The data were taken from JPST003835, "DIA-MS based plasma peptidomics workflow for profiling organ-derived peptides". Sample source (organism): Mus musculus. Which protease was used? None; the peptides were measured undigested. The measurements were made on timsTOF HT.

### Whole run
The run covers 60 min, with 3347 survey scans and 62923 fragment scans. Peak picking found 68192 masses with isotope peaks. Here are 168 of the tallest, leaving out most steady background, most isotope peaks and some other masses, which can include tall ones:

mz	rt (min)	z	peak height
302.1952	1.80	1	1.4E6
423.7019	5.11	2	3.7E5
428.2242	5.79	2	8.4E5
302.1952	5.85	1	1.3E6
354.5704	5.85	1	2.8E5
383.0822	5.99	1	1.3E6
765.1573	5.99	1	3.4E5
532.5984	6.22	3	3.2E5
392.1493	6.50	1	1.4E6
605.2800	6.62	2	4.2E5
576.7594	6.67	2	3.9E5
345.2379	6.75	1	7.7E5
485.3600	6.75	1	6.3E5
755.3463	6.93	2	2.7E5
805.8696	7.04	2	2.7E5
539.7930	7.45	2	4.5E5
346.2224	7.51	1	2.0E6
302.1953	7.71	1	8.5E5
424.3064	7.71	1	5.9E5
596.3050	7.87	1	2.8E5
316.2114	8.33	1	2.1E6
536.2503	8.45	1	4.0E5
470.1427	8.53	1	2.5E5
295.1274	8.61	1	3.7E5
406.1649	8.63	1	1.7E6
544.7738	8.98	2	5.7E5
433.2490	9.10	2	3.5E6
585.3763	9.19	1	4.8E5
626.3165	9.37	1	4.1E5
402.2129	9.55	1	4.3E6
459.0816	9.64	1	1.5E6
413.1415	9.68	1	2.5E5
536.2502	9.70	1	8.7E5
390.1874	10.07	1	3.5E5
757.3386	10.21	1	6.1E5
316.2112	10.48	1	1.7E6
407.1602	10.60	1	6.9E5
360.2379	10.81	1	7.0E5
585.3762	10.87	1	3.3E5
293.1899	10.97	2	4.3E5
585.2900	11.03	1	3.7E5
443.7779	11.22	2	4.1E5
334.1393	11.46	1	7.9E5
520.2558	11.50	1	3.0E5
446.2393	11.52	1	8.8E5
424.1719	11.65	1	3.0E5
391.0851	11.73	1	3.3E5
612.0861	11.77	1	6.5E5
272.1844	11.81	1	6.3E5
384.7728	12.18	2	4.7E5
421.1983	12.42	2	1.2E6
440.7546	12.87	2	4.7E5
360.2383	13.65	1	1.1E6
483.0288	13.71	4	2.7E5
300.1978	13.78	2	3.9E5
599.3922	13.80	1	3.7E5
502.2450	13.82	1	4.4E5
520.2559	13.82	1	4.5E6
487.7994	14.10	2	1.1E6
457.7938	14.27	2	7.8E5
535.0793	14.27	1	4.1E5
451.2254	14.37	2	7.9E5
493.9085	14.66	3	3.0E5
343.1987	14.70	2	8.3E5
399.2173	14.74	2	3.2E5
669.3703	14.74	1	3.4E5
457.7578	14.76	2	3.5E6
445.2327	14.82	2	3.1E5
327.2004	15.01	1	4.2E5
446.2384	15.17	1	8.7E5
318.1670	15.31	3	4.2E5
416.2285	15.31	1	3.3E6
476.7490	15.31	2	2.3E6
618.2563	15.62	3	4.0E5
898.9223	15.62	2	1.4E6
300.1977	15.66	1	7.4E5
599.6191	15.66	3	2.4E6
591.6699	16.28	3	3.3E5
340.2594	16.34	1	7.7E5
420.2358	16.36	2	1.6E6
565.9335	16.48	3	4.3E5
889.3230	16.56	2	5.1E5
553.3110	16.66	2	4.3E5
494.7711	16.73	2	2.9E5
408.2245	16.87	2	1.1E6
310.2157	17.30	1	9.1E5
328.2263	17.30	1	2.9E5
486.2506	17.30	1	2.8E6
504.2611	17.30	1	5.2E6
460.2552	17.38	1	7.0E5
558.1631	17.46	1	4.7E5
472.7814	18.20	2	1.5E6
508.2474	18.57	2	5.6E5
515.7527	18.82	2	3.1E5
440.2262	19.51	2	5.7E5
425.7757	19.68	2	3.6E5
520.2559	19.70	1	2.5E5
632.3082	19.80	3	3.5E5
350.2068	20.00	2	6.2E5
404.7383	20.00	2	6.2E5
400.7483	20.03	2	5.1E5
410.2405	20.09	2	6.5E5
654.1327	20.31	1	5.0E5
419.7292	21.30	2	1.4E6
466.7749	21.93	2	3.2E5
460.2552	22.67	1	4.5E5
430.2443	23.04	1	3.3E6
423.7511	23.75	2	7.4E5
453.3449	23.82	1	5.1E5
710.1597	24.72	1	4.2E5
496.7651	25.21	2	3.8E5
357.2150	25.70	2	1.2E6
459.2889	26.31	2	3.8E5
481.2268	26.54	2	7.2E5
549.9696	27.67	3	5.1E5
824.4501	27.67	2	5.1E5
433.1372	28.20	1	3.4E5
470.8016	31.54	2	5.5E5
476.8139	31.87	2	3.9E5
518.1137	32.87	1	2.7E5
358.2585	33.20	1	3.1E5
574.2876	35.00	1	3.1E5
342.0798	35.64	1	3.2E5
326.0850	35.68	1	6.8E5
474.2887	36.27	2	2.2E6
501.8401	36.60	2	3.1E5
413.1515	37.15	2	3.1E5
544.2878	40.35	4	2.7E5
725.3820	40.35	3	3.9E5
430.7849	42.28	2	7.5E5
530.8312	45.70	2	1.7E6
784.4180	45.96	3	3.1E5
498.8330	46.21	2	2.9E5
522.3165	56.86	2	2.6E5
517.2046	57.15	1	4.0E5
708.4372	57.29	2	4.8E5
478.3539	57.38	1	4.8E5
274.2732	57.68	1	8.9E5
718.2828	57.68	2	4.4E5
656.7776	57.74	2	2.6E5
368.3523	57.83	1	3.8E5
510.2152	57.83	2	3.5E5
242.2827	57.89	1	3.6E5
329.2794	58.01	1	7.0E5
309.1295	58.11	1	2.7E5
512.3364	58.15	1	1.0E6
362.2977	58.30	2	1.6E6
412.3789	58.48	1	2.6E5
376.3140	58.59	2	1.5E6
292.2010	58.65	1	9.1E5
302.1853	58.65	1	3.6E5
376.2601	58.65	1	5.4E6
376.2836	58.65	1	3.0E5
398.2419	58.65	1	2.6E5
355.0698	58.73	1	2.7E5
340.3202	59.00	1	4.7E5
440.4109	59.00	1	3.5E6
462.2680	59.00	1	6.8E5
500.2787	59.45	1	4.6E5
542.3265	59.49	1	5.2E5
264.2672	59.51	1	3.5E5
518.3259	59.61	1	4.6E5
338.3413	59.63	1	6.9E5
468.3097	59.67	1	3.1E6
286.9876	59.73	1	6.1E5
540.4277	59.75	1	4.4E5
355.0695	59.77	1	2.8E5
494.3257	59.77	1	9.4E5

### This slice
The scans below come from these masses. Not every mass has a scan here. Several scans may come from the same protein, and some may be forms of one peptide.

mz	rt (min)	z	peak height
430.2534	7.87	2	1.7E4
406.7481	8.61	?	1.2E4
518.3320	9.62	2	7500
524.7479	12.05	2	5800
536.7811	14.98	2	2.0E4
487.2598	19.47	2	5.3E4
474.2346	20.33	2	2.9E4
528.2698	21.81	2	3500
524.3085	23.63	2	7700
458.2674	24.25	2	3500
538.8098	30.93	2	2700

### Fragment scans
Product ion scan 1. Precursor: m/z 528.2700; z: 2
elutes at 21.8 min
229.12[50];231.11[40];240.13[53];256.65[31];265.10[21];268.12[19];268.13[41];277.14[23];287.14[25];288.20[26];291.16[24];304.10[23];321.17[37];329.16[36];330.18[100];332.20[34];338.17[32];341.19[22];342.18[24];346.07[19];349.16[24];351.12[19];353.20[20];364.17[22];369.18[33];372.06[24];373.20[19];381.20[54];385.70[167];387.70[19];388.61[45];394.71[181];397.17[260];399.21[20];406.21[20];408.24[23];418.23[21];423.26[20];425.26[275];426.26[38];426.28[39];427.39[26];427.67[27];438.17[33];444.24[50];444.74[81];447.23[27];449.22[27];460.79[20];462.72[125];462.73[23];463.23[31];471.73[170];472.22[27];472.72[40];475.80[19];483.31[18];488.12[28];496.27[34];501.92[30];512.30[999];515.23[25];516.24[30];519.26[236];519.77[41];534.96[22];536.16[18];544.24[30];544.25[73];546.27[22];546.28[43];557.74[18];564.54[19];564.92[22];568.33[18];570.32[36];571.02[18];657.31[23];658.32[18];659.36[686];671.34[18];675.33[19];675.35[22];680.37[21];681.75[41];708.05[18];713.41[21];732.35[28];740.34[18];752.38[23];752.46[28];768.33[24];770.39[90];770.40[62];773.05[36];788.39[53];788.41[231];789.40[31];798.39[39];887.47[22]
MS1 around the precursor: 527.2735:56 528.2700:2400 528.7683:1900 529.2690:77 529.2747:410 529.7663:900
Explained peaks:
y2 288.20
y3 425.26
y4 512.30
y4++ 256.65
y5 659.36
y5++ 330.18
y6 788.41
y6++ 394.71
y7 887.47
y7++ 444.24
b3 268.13
b4 397.17
b5 544.24
b7 768.33
b8++ 462.72
y3-NH3 408.24
y6-H2O 770.40
y6-H2O++ 385.70
a3 240.13
a4 369.18
a5 516.24
a7 740.34
prec-H2O++ 519.26
internal-VE 229.12
internal-SHR 381.20
Rank 1: [-17.0265]-QGVEFSHRL, almost certain

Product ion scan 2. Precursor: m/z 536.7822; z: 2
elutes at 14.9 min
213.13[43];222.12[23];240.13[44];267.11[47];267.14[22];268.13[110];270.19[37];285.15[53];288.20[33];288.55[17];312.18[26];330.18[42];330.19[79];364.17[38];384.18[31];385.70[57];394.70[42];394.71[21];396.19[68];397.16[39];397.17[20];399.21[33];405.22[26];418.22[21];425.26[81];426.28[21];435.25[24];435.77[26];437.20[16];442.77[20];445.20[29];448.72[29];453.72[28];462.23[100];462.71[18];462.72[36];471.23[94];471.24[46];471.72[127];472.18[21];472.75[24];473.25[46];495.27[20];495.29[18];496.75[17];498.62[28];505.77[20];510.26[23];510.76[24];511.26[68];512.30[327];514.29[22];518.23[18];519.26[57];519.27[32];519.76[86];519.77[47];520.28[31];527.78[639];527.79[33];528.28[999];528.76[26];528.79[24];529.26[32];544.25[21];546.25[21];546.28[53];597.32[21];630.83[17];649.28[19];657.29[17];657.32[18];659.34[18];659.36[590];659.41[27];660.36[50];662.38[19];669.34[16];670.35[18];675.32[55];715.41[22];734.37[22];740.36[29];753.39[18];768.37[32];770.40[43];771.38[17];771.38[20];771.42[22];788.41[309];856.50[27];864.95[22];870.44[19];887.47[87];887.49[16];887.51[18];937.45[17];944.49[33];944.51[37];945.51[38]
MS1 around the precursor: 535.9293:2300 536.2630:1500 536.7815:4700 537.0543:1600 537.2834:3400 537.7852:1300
Against scan 1, the neutral mass is about 17.02 Da heavier. The peaks in common include scan 1's y2, y3, y4, y5, y5++, y6, y6++ and y7. Shifted by that mass, divided by the ion's charge: scan 1's b3 to 285.15, b8++ to 471.23.
Explained peaks:
y2 288.20
y3 425.26
y4 512.30
y5 659.36
y5++ 330.18
y6 788.41
y6++ 394.71
y7 887.47
y8 944.49
y8++ 472.75
b3 285.15
b8++ 471.23
y4-NH3 495.27
y6-H2O 770.40
y6-NH3 771.38
y6-H2O++ 385.70
y7-NH3 870.44
b3-H2O 267.14
b3-NH3 268.13
b4-H2O 396.19
b4-NH3 397.17
b5-NH3 544.25
b7-H2O++ 384.18
b8-H2O++ 462.23
b8-NH3++ 462.72
prec-H2O++ 527.78
prec-NH3++ 528.28
Rank 1: QGVEFSHRL, almost certain

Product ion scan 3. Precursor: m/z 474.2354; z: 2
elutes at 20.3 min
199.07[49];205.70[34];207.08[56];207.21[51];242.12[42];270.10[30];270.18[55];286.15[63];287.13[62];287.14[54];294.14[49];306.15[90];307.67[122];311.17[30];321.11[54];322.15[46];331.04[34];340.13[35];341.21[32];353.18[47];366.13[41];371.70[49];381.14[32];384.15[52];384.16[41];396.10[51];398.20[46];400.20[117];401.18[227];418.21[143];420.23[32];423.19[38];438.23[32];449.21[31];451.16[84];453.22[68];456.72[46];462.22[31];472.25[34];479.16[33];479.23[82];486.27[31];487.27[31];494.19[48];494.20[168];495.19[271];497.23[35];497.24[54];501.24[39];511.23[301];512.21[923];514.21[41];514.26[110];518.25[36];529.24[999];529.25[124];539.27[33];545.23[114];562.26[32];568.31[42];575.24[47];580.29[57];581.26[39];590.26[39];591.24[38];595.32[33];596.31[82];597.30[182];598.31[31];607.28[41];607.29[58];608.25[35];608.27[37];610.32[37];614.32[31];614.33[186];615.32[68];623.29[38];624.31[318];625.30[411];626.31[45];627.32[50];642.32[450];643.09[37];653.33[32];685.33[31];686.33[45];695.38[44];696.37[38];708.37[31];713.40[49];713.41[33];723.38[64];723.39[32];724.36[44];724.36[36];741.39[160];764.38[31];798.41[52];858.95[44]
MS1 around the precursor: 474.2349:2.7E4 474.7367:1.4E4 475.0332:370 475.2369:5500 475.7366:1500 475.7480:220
Explained peaks:
y2 207.08
y3 306.15
b3 287.14
b4 401.18
b5 529.24
b6 642.32
b7 741.39
b8 798.41
b4-NH3 384.15
b5-H2O 511.23
b5-NH3 512.21
b6-H2O 624.31
b6-NH3 625.30
b7-H2O 723.38
b7-NH3 724.36
a5 501.24
a6 614.33
a7 713.40
Rank 1: QGTNQIVGM, almost certain

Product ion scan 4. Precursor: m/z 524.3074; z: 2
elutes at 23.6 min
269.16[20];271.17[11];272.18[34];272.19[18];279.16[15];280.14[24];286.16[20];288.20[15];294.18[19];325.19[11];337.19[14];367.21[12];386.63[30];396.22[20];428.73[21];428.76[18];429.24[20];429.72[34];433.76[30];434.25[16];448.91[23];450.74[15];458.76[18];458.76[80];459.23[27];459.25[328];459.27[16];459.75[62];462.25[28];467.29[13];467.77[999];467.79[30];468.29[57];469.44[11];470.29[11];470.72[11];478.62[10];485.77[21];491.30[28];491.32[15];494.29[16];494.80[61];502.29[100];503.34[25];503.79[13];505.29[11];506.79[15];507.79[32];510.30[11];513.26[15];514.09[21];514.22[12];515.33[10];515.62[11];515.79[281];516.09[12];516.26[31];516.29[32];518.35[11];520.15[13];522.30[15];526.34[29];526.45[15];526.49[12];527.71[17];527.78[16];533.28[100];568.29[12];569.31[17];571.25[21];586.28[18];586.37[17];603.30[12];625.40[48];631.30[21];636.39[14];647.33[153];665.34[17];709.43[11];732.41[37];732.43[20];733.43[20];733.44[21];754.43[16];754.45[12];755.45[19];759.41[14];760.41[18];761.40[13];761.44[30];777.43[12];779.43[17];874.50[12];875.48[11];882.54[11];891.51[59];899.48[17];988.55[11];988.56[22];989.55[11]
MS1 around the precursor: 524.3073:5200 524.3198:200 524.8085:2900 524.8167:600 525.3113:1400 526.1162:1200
Explained peaks:
y2 288.20
y4 515.33
y5 586.37
y6 733.44
y8 891.51
b4 462.25
b5 533.28
b6 647.33
b7 760.41
b8++ 458.76
y2-NH3 271.17
b5-NH3 516.26
b8-NH3 899.48
a4 434.25
a5 505.29
prec-NH3++ 515.79
Rank 1: RGTFANIRL, almost certain

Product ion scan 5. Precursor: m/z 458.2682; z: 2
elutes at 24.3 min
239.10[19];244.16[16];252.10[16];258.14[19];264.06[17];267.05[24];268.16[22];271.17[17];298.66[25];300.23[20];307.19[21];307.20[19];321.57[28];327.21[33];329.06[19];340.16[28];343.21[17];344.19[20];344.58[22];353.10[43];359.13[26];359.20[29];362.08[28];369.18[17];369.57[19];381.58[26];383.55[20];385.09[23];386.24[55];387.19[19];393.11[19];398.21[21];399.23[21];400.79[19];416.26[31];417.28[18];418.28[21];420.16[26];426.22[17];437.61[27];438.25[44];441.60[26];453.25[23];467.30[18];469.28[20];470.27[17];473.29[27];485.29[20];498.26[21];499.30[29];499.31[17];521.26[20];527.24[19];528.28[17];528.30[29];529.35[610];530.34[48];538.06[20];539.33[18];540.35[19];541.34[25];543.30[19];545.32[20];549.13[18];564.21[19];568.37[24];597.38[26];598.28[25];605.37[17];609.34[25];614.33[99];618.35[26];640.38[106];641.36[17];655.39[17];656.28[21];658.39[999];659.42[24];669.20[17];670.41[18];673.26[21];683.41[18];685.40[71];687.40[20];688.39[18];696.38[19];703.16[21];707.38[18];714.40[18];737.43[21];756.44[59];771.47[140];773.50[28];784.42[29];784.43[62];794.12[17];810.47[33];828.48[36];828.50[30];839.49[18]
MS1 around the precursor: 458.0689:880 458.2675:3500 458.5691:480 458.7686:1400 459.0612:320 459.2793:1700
Explained peaks:
y5 529.35
y6 658.39
y7 771.47
y7++ 386.24
y8 828.50
b4 387.19
b6 614.33
b8 784.43
y6-H2O 640.38
y6-NH3 641.36
b4-H2O 369.18
a4 359.20
a8 756.44
internal-ARV 327.21
internal-LEAR 470.27
Rank 1: SGLEARVAL, almost certain

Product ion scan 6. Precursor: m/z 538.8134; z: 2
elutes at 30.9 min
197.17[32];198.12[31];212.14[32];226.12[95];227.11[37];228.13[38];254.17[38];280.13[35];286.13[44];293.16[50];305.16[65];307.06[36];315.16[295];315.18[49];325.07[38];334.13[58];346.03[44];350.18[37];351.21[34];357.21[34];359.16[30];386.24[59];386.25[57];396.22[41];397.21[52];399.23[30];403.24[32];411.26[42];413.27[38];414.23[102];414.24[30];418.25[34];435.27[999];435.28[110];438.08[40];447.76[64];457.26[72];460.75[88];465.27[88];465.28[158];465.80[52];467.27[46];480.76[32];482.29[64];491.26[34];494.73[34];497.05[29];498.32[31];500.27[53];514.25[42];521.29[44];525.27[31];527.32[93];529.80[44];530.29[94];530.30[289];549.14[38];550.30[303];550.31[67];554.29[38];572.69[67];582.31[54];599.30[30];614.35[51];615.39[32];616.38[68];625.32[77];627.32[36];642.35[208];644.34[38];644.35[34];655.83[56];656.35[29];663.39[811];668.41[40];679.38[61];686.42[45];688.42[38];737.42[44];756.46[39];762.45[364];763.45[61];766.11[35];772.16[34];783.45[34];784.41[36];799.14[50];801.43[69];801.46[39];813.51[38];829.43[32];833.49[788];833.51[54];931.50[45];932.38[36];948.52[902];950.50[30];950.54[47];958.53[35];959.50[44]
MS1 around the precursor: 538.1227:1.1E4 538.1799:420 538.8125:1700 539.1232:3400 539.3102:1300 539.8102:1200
Explained peaks:
y3 435.27
y4 550.30
y5 663.39
y6 762.45
y7 833.49
y8 948.52
b3 315.16
b4 414.23
b5 527.32
b6 642.35
y2-NH3 305.16
y3-NH3 418.25
y8-NH3 931.50
b2-H2O 226.12
b2-NH3 227.11
b4-H2O 396.22
b4-NH3 397.21
b6-NH3 625.32
b7-H2O 737.42
b8-NH3++ 447.76
a4 386.24
a6 614.35
prec-H2O++ 529.80
prec-NH3++ 530.30
internal-DAVL 399.23
Rank 1: KDAVLDLRF, highly likely

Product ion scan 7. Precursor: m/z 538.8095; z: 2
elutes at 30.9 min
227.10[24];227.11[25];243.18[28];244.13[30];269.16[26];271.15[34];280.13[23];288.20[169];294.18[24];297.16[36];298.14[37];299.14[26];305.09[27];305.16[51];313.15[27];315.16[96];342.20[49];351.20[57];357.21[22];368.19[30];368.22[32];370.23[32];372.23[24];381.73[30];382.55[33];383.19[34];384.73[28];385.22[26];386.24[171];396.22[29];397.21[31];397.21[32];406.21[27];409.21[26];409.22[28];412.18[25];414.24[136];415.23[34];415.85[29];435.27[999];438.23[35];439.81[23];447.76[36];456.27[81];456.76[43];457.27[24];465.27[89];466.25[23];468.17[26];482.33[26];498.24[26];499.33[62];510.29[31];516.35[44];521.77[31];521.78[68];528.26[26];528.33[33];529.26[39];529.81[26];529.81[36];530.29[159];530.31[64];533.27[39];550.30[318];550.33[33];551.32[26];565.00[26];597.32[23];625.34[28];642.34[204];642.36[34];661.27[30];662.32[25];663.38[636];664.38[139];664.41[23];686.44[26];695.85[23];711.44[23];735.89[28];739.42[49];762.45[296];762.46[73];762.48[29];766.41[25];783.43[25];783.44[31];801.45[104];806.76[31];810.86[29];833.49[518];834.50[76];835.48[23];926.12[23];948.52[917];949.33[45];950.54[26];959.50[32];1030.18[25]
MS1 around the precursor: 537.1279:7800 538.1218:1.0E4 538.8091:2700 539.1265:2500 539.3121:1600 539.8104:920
The same precursor as scan 6 and at about the same time. Recurring here: that scan's b4, b6, y3, y4, y5, y6, y7 and y8.
Explained peaks:
y3 435.27
y4 550.30
y5 663.38
y6 762.45
y6++ 381.73
y7 833.49
y8 948.52
b2 244.13
b3 315.16
b4 414.24
b6 642.34
b8++ 456.27
y2-NH3 305.16
y4-NH3 533.27
y8-NH3++ 466.25
b2-NH3 227.10
b3-H2O 297.16
b3-NH3 298.14
b4-H2O 396.22
b4-NH3 397.21
b5-NH3 510.29
b8-NH3++ 447.76
a4 386.24
prec-H2O++ 529.81
prec-NH3++ 530.29
internal-LDL 342.20
Rank 1: KDAVLDLRF, almost certain

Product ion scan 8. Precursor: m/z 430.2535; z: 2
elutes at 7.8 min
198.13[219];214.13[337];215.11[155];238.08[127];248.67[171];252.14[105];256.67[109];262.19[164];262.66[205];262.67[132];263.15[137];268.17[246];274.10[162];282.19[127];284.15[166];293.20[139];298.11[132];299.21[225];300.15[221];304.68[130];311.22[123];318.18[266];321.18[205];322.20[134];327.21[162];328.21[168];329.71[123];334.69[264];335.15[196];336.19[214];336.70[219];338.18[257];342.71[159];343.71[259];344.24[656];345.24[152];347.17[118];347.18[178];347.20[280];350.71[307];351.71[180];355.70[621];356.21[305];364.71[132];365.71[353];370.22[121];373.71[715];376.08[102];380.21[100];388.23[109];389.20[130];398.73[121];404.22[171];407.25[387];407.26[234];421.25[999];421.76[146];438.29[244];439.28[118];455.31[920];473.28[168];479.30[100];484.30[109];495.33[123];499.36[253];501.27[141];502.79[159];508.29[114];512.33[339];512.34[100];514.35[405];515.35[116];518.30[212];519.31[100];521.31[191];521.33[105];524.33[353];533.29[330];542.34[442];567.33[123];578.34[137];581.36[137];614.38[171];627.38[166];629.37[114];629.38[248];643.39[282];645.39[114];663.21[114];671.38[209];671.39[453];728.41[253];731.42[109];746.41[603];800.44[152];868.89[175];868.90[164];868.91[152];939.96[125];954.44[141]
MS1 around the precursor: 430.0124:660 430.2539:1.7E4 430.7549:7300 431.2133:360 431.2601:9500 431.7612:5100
Explained peaks:
y5 533.29
b2 214.13
b3 327.21
b4 455.31
b5 542.34
b6 671.38
b6++ 336.19
b7 728.41
b7++ 364.71
y3-H2O 300.15
b5-H2O 524.33
b5-H2O++ 262.67
b7-H2O++ 355.70
a6 643.39
prec-H2O++ 421.25
Rank 1: RGLKSEGL, almost certain

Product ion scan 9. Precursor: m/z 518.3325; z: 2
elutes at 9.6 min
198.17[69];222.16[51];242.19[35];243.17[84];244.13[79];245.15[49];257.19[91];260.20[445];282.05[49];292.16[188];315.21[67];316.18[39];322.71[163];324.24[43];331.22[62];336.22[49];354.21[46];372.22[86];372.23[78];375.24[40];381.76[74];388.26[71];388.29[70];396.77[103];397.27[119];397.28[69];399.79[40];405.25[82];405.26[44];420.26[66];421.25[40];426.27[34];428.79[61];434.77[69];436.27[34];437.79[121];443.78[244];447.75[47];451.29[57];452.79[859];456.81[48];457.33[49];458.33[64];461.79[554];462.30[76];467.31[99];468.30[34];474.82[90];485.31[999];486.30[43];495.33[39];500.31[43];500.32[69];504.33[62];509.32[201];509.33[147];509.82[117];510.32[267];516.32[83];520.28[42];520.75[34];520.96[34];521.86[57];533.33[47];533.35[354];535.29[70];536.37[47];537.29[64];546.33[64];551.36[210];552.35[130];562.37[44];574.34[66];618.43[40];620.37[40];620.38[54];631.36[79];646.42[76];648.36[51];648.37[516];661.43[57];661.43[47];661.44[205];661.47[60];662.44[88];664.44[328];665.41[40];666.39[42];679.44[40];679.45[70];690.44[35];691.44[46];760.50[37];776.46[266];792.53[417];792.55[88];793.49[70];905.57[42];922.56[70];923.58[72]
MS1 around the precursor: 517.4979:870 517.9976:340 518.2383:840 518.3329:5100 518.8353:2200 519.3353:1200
Explained peaks:
y2 260.20
y3 388.29
y4 551.36
y5 664.44
y6 792.53
y6++ 396.77
y8++ 474.82
b3 244.13
b4 372.22
b5 485.31
b6 648.37
b7 776.46
b8++ 452.79
y2-H2O 242.19
y2-NH3 243.17
y4-H2O 533.35
y6-NH3++ 388.26
y7-NH3++ 437.79
b4-H2O 354.21
b6-NH3++ 316.18
b8-H2O++ 443.78
prec-H2O++ 509.33
prec-NH3++ 509.82
internal-KIY 405.25
internal-YKK 420.26
Rank 1: SGVKIYKKL, almost certain

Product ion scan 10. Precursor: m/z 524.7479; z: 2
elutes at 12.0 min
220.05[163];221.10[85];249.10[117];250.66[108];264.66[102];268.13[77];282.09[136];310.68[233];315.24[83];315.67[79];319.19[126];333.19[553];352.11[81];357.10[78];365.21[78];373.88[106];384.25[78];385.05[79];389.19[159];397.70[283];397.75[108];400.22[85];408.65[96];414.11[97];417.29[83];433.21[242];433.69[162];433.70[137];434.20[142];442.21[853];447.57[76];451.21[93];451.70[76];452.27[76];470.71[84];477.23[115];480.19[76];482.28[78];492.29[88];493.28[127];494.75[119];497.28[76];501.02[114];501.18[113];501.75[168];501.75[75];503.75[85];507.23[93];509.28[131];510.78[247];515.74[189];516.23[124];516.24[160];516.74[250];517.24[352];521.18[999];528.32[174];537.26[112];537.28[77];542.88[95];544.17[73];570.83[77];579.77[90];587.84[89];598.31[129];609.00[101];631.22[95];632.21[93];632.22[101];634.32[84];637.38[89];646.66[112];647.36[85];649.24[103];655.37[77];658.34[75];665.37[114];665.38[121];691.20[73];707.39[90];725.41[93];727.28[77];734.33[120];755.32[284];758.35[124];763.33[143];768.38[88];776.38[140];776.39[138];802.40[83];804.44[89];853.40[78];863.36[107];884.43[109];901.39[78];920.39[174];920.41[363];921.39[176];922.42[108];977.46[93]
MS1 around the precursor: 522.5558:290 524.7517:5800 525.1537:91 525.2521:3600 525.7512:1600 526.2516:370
Explained peaks:
y4 521.18
y5 649.24
y7 863.36
y8 920.39
b5 528.32
b5++ 264.66
b6 665.37
b6++ 333.19
b7 768.38
b8++ 442.21
y5-H2O 631.22
y5-NH3 632.21
y8-H2O++ 451.70
b6-H2O 647.36
b8-H2O++ 433.21
b8-NH3++ 433.69
a6 637.38
prec-H2O++ 515.74
prec-NH3++ 516.24
internal-GTLQ 400.22
y8 isotope 921.39
Rank 1: KGTLQHCDF, almost certain

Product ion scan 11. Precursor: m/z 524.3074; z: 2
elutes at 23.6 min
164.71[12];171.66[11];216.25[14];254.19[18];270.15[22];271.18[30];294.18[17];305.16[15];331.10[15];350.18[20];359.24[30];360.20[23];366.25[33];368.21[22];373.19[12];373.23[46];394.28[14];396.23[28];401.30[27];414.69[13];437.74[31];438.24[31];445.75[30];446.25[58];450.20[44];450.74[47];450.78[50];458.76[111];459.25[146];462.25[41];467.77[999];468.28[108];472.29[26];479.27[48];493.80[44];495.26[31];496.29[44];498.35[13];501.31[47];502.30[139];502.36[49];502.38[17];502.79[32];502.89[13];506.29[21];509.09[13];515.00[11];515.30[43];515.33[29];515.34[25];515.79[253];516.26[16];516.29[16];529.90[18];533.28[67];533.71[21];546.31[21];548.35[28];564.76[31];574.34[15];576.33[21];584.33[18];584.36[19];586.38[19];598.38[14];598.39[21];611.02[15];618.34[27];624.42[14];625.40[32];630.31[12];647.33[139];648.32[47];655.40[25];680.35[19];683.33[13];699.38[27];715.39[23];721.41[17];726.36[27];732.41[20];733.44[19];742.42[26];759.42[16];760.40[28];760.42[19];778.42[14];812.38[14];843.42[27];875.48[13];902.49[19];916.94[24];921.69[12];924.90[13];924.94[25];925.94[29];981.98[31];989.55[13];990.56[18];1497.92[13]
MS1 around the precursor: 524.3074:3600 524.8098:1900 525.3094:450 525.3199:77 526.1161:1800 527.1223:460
Same precursor as scan 4 and at about the same time. Recurring here: scan 4's b4, b5, b6, b7, b8++, y4, y5 and y6.
Explained peaks:
y4 515.33
y5 586.38
y6 733.44
y8++ 446.25
b4 462.25
b5 533.28
b6 647.33
b7 760.40
b8++ 458.76
y2-NH3 271.18
y8-NH3++ 437.74
b5-NH3 516.26
b6-NH3 630.31
a7 732.41
prec-H2O++ 515.30
prec-NH3++ 515.79
y8-NH3++ isotope 438.24
Rank 1: RGTFANIRL, almost certain

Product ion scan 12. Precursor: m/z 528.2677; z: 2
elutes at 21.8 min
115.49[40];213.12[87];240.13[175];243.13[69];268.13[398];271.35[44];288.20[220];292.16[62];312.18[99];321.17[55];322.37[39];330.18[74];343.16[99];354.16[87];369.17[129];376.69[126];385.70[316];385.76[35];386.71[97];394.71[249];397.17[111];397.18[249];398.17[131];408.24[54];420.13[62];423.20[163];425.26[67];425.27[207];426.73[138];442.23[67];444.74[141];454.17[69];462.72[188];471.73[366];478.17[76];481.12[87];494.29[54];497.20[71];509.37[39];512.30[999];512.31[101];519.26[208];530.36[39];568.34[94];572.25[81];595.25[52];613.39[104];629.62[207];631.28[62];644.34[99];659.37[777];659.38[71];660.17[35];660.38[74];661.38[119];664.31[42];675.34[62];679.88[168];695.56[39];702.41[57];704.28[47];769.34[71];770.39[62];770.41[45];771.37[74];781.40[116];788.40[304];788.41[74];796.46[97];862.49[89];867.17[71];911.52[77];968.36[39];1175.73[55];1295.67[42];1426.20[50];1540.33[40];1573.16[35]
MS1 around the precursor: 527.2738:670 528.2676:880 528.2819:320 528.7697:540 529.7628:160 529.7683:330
Same precursor as scan 1 and at about the same time. Recurring here: scan 1's b8++, y2, y3, y4, y5, y5++, y6 and y6++.
Explained peaks:
y2 288.20
y3 425.26
y4 512.30
y5 659.37
y5++ 330.18
y6 788.40
y6++ 394.71
b3 268.13
b4 397.18
b6 631.28
b8++ 462.72
y3-NH3 408.24
y4-H2O 494.29
y6-H2O 770.39
y6-NH3 771.37
y6-H2O++ 385.70
a3 240.13
a4 369.17
prec-H2O++ 519.26
Rank 1: [-17.0265]-QGVEFSHRL, almost certain

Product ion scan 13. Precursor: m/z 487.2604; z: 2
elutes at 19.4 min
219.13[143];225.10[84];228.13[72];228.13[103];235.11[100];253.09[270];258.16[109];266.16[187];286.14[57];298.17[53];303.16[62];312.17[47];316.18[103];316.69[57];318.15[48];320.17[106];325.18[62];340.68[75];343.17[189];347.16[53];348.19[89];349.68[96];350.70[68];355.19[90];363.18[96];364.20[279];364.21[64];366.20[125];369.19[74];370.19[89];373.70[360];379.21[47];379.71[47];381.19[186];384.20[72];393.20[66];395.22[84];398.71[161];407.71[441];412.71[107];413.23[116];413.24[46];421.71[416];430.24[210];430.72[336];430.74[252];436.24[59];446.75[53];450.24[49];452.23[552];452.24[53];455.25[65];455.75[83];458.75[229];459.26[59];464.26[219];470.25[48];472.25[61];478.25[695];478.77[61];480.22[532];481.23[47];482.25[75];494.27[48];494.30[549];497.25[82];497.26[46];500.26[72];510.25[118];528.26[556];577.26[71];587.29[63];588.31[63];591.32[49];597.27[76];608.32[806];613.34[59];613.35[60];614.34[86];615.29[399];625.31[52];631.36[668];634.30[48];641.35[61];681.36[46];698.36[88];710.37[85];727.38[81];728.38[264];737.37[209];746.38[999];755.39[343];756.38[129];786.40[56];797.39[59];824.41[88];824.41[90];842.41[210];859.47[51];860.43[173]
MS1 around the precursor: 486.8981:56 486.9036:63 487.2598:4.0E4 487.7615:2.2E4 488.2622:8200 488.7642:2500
Explained peaks:
y2 219.13
y3 366.20
y4 494.30
y5 631.36
y5++ 316.18
y6 746.38
y6++ 373.70
y7 859.47
y7++ 430.24
y8++ 458.75
b3 228.13
b4 343.17
b5 480.22
b6 608.32
b7 755.39
b8 842.41
b8++ 421.71
y3-H2O 348.19
y5-H2O 613.35
y6-H2O 728.38
y8-NH3++ 450.24
b7-H2O 737.37
b7-H2O++ 369.19
b8-H2O 824.41
b8-H2O++ 412.71
a5 452.23
prec-H2O++ 478.25
internal-DH-CO 225.10
internal-FS 235.11
internal-DH 253.09
internal-HK 266.16
internal-DHK 381.19
internal-HKF 413.23
internal-IDHK 494.27
internal-HKFS 500.26
internal-DHKF 528.26
Rank 1: GGIDHKFSL, almost certain

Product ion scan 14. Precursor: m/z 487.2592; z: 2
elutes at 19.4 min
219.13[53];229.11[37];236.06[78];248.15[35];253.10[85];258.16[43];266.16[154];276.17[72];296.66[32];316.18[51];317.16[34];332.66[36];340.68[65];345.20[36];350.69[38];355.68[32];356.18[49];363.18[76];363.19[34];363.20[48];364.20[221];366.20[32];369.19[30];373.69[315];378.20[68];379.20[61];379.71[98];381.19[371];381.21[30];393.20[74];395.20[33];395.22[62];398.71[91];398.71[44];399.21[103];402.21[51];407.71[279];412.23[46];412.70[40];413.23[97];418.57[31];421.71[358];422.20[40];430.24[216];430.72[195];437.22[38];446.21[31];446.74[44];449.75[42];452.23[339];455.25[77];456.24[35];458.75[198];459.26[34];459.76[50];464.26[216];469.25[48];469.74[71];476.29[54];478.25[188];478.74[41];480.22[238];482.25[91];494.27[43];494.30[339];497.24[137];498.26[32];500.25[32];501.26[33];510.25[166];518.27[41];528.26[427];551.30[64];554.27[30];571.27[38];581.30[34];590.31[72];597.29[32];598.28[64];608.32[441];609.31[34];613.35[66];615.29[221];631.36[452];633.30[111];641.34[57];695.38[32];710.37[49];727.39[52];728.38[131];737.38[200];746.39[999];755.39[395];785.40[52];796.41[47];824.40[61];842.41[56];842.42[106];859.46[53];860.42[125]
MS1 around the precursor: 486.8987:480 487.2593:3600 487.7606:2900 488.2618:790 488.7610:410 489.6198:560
The same precursor as scan 13 and at about the same time. Recurring here: scan 13's y4, y5, y5++, y6, y6++, y7, y7++ and y8++.
Explained peaks:
y2 219.13
y3 366.20
y4 494.30
y5 631.36
y5++ 316.18
y6 746.39
y6++ 373.69
y7 859.46
y7++ 430.24
y8++ 458.75
b5 480.22
b6 608.32
b7 755.39
b7++ 378.20
b8 842.42
b8++ 421.71
y4-H2O 476.29
y5-H2O 613.35
y6-H2O 728.38
y8-H2O++ 449.75
b6-H2O 590.31
b7-H2O 737.38
b7-H2O++ 369.19
b8-H2O 824.40
b8-H2O++ 412.70
a5 452.23
a7 727.39
prec-H2O++ 478.25
prec-NH3++ 478.74
internal-DH 253.10
internal-HK 266.16
internal-KF 276.17
internal-KFS 363.20
internal-DHK 381.19
internal-HKF 413.23
internal-IDHK 494.27
internal-DHKF 528.26
Rank 1: GGIDHKFSL, almost certain

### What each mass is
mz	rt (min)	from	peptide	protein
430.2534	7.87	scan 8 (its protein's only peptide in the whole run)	RGLKSEGL	Chn2 (rests on one peptide)
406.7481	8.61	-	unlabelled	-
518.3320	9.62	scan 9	SGVKIYKKL	Apob
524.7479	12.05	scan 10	KGTLQHCDF	Apob
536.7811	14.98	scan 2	QGVEFSHRL	Apob
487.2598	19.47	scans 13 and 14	GGIDHKFSL	Apob
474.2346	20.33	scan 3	QGTNQIVGM	Apob
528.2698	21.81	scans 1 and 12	[-17.0265]-QGVEFSHRL	Apob
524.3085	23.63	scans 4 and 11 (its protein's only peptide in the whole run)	RGTFANIRL	Aco1 (rests on one peptide)
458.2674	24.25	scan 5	SGLEARVAL	Apob
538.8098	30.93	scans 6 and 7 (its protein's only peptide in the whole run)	KDAVLDLRF	Tapbp (rests on one peptide)

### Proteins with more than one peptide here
- Scans 1, 2, 3, 5, 9, 10, 12, 13 and 14: 6 peptides of Apolipoprotein B-100 (Apob, E9Q414). These scans cover residues 909-917, 1528-1536, 1861-1869, 3470-3478, 3731-3739 and 3911-3919 of its 4505 residues.